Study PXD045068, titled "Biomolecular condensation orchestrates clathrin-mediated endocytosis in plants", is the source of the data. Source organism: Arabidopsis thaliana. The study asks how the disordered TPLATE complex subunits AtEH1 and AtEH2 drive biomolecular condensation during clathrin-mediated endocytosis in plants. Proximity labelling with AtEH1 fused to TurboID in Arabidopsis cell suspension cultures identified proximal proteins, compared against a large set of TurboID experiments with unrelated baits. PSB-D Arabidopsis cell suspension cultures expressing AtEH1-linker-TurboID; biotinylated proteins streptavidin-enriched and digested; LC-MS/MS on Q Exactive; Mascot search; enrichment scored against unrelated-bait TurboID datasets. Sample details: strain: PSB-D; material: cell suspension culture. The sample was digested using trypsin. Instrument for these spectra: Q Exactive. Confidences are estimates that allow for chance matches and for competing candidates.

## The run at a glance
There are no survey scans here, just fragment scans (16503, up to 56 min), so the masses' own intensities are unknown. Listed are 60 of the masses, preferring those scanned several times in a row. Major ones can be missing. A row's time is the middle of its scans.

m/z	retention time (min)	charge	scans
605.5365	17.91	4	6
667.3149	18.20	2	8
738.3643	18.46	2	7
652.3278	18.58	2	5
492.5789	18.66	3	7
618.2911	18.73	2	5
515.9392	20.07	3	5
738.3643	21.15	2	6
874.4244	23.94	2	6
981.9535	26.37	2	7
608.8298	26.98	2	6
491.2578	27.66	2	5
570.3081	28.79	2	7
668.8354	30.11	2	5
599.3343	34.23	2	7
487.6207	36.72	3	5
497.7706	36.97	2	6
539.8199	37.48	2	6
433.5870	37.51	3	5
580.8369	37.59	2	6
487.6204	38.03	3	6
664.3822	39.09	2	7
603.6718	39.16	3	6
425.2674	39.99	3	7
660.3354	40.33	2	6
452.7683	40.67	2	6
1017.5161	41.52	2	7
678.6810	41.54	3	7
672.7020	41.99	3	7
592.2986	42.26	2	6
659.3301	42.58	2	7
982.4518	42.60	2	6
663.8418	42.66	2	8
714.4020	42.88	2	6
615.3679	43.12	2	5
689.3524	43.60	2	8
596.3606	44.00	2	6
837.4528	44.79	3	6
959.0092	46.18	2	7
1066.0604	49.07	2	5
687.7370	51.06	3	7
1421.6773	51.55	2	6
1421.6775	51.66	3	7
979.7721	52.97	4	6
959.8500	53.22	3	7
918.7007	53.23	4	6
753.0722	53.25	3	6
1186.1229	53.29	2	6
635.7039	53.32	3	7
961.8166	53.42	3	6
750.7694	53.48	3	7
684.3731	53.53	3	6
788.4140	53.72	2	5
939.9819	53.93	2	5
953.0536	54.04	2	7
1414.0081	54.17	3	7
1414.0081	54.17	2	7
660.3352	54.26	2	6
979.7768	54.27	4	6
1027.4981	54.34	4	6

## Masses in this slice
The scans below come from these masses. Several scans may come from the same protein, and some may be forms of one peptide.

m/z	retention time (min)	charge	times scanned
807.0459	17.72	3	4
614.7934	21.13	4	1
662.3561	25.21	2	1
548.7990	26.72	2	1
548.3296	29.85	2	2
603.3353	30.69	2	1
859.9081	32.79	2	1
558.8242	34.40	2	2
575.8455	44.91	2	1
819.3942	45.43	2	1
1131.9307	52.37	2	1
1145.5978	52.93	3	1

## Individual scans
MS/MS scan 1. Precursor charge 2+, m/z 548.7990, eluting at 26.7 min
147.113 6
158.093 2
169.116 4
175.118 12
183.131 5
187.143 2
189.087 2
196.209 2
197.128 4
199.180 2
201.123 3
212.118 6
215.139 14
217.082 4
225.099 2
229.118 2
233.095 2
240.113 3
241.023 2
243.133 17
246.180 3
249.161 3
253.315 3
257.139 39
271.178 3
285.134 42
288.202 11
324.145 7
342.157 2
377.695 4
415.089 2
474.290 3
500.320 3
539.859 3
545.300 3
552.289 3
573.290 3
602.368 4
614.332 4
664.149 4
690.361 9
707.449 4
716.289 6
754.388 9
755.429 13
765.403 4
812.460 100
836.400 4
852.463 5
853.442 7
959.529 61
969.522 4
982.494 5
Peptide call: HFGPIQELR - 99%
Interpreted peaks:
y1: 175.118
y2: 288.202
y4: 545.300
y7: 812.460
y8: 959.529
b2: 285.134
b3: 342.157
b5: 552.289
y1-NH3: 158.093
y2-NH3: 271.178
b3-H2O: 324.145
a2: 257.139
internal EL-CO: 215.139
internal EL: 243.133

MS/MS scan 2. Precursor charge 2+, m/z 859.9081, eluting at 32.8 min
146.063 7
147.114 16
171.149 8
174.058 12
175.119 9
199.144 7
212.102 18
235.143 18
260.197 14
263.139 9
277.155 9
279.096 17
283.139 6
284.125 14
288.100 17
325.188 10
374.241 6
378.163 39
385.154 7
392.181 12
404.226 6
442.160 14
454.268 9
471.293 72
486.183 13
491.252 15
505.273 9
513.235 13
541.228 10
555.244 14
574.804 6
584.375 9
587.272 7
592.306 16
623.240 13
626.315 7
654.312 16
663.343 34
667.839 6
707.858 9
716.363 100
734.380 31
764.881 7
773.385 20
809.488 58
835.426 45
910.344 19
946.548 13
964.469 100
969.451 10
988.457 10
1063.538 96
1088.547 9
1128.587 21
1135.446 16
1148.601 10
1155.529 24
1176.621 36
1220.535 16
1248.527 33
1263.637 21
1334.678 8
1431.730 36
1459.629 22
Peptide call: [Acetyl]-MNPADSDHPQLPNIK - 99%
Interpreted peaks:
y1: 147.114
y2: 260.197
y3: 374.241
y4: 471.293
y5: 584.375
y7: 809.488
y8: 946.548
y10: 1148.601
y10^2: 574.804
y11: 1263.637
y12: 1334.678
y12^2: 667.839
y13: 1431.730
y13^2: 716.363
y14^2: 773.385
b1: 174.058
b2: 288.100
b3: 385.154
b8: 910.344
b10: 1135.446
b11: 1248.527
b13: 1459.629
y4-NH3: 454.268
y13-NH3^2: 707.858
y14-NH3^2: 764.881
a1: 146.063
a11: 1220.535
internal NP: 212.102
internal NPA: 283.139
internal PAD: 284.125
internal LPN: 325.188
internal PADSD: 486.183
internal PADSDH: 623.240

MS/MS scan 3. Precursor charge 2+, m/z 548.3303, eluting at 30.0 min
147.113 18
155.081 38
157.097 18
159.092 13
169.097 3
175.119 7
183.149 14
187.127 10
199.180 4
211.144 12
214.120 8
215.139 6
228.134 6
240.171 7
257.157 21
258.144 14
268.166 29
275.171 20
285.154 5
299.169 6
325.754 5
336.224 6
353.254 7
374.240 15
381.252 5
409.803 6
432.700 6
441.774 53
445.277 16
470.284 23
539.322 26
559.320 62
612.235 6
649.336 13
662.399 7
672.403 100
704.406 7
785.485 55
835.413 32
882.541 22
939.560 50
Peptide call: GVGPLLNAVQK - 99%
Interpreted peaks:
y1: 147.113
y2: 275.171
y3: 374.240
y4: 445.277
y5: 559.320
y6: 672.403
y7: 785.485
y8: 882.541
y8^2: 441.774
y9: 939.560
y9^2: 470.284
b2: 157.097
b3: 214.120
y2-NH3: 258.144
b8-H2O: 704.406
parent-H2O^2: 539.322
internal GP: 155.081
internal PL-CO: 183.149
internal PL: 211.144
internal LN: 228.134
internal GPL: 268.166
internal NAV: 285.154
internal LNA: 299.169
internal GPLL: 381.252

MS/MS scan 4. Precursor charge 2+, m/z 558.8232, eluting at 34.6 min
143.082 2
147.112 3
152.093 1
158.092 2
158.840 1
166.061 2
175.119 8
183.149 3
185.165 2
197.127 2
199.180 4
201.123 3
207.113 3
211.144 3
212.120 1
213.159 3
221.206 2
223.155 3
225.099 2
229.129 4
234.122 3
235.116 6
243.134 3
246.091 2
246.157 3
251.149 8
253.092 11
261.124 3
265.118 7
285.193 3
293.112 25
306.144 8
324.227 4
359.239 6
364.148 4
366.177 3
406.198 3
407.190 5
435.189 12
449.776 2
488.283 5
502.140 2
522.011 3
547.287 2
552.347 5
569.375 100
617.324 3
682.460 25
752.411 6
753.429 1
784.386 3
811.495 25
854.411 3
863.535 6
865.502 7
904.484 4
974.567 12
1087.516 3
Peptide call: AAYEIPIIAR - 99%
Interpreted peaks:
y1: 175.119
y2: 246.157
y3: 359.239
y5: 569.375
y5^2: 285.193
y6: 682.460
y7: 811.495
y8: 974.567
b2: 143.082
b3: 306.144
b4: 435.189
y1-NH3: 158.092
y2-NH3: 229.129
y5-NH3: 552.347
a4: 407.190
internal IP-CO: 183.149
internal IP: 211.144
internal EI: 243.134
internal YE-CO: 265.118
internal YE: 293.112
internal IPI: 324.227
internal AYE: 364.148
internal YEI: 406.198

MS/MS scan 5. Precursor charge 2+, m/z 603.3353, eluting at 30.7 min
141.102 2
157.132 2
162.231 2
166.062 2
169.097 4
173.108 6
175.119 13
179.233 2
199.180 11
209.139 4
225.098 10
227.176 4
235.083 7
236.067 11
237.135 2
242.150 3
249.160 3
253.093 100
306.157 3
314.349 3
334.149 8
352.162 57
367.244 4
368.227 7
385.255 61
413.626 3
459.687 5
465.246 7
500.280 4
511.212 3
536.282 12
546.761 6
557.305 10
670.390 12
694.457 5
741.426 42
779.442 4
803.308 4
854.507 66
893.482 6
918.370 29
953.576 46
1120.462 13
Peptide call: DHVIALGDPLR - 99%
Interpreted peaks:
y1: 175.119
y3: 385.255
y4: 500.280
y5: 557.305
y6: 670.390
y7: 741.426
y8: 854.507
y9: 953.576
b2: 253.093
b3: 352.162
b4: 465.246
b5: 536.282
y3-H2O: 367.244
y3-NH3: 368.227
b2-H2O: 235.083
b3-H2O: 334.149
a2: 225.098
internal HV-CO: 209.139
internal HV: 237.135
internal ALG: 242.150

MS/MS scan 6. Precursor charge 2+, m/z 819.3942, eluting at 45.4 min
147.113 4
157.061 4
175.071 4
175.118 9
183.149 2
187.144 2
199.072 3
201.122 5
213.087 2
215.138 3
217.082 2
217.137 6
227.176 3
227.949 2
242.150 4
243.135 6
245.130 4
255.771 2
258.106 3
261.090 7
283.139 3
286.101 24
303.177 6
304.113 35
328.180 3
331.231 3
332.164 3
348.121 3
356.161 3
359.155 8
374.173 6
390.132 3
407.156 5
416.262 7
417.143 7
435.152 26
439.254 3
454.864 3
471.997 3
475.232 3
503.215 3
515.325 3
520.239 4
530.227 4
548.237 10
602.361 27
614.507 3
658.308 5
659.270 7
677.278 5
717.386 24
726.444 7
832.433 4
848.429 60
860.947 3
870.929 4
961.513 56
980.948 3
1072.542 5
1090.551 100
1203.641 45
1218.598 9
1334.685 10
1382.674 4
Peptide call: SSEMIEIMDSVIQR - 99%
Interpreted peaks:
y1: 175.118
y2: 303.177
y3: 416.262
y4: 515.325
y5: 602.361
y6: 717.386
y7: 848.429
y8: 961.513
y9: 1090.551
y10: 1203.641
y11: 1334.685
b2: 175.071
b3: 304.113
b4: 435.152
b5: 548.237
b6: 677.278
y9-H2O: 1072.542
b2-H2O: 157.061
b3-H2O: 286.101
b4-H2O: 417.143
b5-H2O: 530.227
b6-H2O: 659.270
a4: 407.156
a5: 520.239
internal SE-H2O: 199.072
internal IE-CO: 215.138
internal SE: 217.082
internal MI-CO: 217.137
internal IQ: 242.150
internal IE: 243.135
internal MI: 245.130
internal EM: 261.090
internal SEM: 348.121
internal EMI-H2O: 356.161
internal EMI: 374.173
internal EMIE: 503.215

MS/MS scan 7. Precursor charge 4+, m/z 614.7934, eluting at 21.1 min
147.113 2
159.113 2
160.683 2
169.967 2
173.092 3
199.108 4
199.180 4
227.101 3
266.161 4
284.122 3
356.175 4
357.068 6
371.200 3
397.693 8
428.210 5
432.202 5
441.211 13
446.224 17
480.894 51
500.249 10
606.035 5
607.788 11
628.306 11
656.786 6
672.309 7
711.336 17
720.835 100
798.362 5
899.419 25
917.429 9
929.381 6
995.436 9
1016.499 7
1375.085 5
Peptide call: ERVDQTTSVPEGETSEHKPSDK - 90%
Interpreted peaks:
y1: 147.113
y4: 446.224
y11^2: 607.788
y12^2: 672.309
y13^2: 720.835
y13^3: 480.894
b4: 500.249
b5: 628.306
b8: 917.429
b9: 1016.499
y4-H2O: 428.210
b6-H2O: 711.336
b6-H2O^2: 356.175
b8-H2O: 899.419
internal PE-CO: 199.108
internal PE: 227.101
internal HK: 266.161
internal PEG: 284.122

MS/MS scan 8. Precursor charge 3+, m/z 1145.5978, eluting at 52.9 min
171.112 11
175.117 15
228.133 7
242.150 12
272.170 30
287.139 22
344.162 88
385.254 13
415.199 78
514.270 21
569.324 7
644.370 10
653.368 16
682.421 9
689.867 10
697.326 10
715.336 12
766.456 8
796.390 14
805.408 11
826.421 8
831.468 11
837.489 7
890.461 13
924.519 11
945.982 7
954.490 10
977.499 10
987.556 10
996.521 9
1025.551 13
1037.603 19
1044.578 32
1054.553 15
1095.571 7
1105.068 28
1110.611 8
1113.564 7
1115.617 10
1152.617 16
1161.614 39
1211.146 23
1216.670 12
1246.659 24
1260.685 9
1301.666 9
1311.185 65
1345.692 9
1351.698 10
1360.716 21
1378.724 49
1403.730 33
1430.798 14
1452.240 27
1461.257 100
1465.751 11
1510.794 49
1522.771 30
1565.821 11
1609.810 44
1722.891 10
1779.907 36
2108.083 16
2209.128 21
Peptide call: [Acetyl]-MIGAVNSVEAVITSIQGLSGSPEDLSALHDLLR - 99%
Interpreted peaks:
y1: 175.117
y5: 653.368
y6: 766.456
y7: 837.489
y8: 924.519
y9: 1037.603
y10: 1152.617
y12: 1378.724
y12^2: 689.867
y13: 1465.751
y14: 1522.771
y15: 1609.810
y15^2: 805.408
y16: 1722.891
y17: 1779.907
y17^2: 890.461
y18^2: 954.490
y20: 2108.083
y20^2: 1054.553
y21: 2209.128
y21^2: 1105.068
y22^2: 1161.614
y23^2: 1211.146
y24^2: 1246.659
y25^2: 1311.185
y26^2: 1360.716
y28^2: 1461.257
y29^2: 1510.794
b2: 287.139
b3: 344.162
b4: 415.199
b5: 514.270
b7: 715.336
b11: 1113.564
y18-NH3^2: 945.982
y26-H2O^2: 1351.698
y28-H2O^2: 1452.240
y31-H2O^2: 1565.821
b7-H2O: 697.326
b8-H2O: 796.390
internal IG: 171.112
internal GAV: 228.133
internal IQ: 242.150

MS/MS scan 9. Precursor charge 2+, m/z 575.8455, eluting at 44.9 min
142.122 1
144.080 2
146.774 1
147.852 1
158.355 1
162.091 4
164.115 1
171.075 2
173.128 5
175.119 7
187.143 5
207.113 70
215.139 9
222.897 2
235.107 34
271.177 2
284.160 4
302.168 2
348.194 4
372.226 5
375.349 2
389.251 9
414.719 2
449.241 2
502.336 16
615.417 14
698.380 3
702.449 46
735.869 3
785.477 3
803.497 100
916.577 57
Peptide call: SFITSLITLR - 99%
Interpreted peaks:
y1: 175.119
y3: 389.251
y4: 502.336
y5: 615.417
y6: 702.449
y7: 803.497
y8: 916.577
b2: 235.107
b3: 348.194
b4: 449.241
y2-NH3: 271.177
y3-NH3: 372.226
y7-H2O: 785.477
a2: 207.113
internal IT-CO: 187.143
internal IT: 215.139
internal ITS-H2O: 284.160
internal ITS: 302.168

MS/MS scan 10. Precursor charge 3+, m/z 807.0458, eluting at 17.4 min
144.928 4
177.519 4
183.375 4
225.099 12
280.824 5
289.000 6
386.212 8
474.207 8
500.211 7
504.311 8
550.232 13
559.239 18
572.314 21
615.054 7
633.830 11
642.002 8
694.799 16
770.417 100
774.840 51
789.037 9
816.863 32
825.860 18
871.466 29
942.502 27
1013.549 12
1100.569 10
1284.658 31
Peptide call: HSHHHHSSSTPSSAATPTPTAGAR - 90%
Interpreted peaks:
y6: 572.314
y8: 770.417
y9: 871.466
y10: 942.502
y11: 1013.549
y12: 1100.569
y14: 1284.658
b2: 225.099
b8^2: 474.207
b15^2: 774.840
y14-H2O^2: 633.830
b10-H2O^2: 559.239
b13-H2O^2: 694.799

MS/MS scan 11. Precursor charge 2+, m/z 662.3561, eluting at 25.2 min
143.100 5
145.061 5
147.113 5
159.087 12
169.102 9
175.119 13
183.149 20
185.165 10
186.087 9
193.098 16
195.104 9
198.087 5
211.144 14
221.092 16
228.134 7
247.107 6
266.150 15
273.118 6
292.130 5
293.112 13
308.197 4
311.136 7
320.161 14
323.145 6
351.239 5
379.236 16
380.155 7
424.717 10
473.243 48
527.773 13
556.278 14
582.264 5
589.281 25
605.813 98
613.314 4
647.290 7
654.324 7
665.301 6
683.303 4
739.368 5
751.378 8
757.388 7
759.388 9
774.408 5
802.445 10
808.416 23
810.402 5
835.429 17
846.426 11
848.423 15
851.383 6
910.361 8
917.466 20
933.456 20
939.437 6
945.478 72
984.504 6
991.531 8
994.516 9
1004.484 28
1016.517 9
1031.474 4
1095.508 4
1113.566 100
Peptide call: LPPAPPPTGSAYR - 99%
Interpreted peaks:
y1: 175.119
y6: 654.324
y7: 751.378
y8: 848.423
y8^2: 424.717
y9: 945.478
y9^2: 473.243
y10: 1016.517
y11: 1113.566
y12^2: 605.813
b2: 211.144
b3: 308.197
b4: 379.236
a2: 183.149
a4: 351.239
internal GS: 145.061
internal PPA: 266.150
Apparently also in the isolation window: GYVASSGLPDETK, 2+, precursor 662.32. Ions: y1 147.113, b2 221.092, b3 320.161, y5 589.281, y7 759.388, y8 846.426, y9 933.456, y10 1004.484

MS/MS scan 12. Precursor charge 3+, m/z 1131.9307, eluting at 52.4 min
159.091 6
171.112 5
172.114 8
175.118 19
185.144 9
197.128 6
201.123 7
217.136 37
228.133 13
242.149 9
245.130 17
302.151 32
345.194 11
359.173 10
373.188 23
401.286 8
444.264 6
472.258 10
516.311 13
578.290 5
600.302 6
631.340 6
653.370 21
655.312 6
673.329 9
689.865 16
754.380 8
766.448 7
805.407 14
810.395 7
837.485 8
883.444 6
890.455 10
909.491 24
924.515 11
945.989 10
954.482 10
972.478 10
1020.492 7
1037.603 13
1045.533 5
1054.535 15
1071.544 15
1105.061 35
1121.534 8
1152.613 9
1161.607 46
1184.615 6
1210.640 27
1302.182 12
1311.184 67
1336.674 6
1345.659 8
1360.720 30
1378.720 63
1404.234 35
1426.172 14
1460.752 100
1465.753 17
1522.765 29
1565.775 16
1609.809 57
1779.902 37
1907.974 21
Peptide call: MIGAVNSVEAVITSIQGLSGSPEDLSALHDLLR isolated at M+1 - 99%
Interpreted peaks:
y1: 175.118
y3: 401.286
y4: 516.311
y5: 653.370
y6: 766.448
y7: 837.485
y8: 924.515
y9: 1037.603
y12: 1378.720
y12^2: 689.865
y13: 1465.753
y14: 1522.765
y15: 1609.809
y15^2: 805.407
y17: 1779.902
y17^2: 890.455
y18: 1907.974
y18^2: 954.482
y20^2: 1054.535
y21^2: 1105.061
y22^2: 1161.607
y25^2: 1311.184
y26^2: 1360.720
y27^2: 1404.234
b2: 245.130
b3: 302.151
b4: 373.188
b5: 472.258
b7: 673.329
b10: 972.478
b11: 1071.544
b12: 1184.615
y18-NH3^2: 945.989
y20-H2O^2: 1045.533
y22-H2O^2: 1152.613
y25-H2O^2: 1302.182
b7-H2O: 655.312
b8-H2O: 754.380
a2: 217.136
a4: 345.194
a5: 444.264
internal IG: 171.112
internal SI: 201.123
internal GAV: 228.133
internal IQ: 242.149

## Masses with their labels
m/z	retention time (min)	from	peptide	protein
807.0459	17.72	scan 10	HSHHHHSSSTPSSAATPTPTAGAR	PHOS32
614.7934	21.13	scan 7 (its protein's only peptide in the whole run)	ERVDQTTSVPEGETSEHKPSDK	Thioredoxin domain-containing protein (A0A5S9WNU9) (rests on one peptide)
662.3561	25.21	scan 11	LPPAPPPTGSAYR	DRP2A
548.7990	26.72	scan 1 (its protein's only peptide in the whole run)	HFGPIQELR	Dentin sialophosphoprotein-like protein (Q9M1S4) (rests on one peptide)
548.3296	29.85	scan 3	GVGPLLNAVQK	CSN3
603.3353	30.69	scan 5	DHVIALGDPLR	CSN3
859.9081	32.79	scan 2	[Acetyl]-MNPADSDHPQLPNIK	PHOS32
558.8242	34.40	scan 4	AAYEIPIIAR	CSN3
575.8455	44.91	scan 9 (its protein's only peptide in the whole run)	SFITSLITLR	PATL6 (rests on one peptide)
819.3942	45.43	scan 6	SSEMIEIMDSVIQR	CSN3
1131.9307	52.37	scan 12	MIGAVNSVEAVITSIQGLSGSPEDLSALHDLLR isolated at M+1	CSN3
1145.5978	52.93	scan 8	[Acetyl]-MIGAVNSVEAVITSIQGLSGSPEDLSALHDLLR	CSN3

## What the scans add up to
- Scans 2 and 10: 2 peptides of Universal stress protein PHOS32 (PHOS32, Q8VYN9). These scans cover residues 1-15 and 24-47 of its 242 residues.
- Scans 3, 4, 5, 6, 8 and 12: 5 peptides of COP9 signalosome complex subunit 3 (CSN3, Q8W575). These scans cover residues 1-33, 79-88, 114-135 and 369-382 of its 429 residues.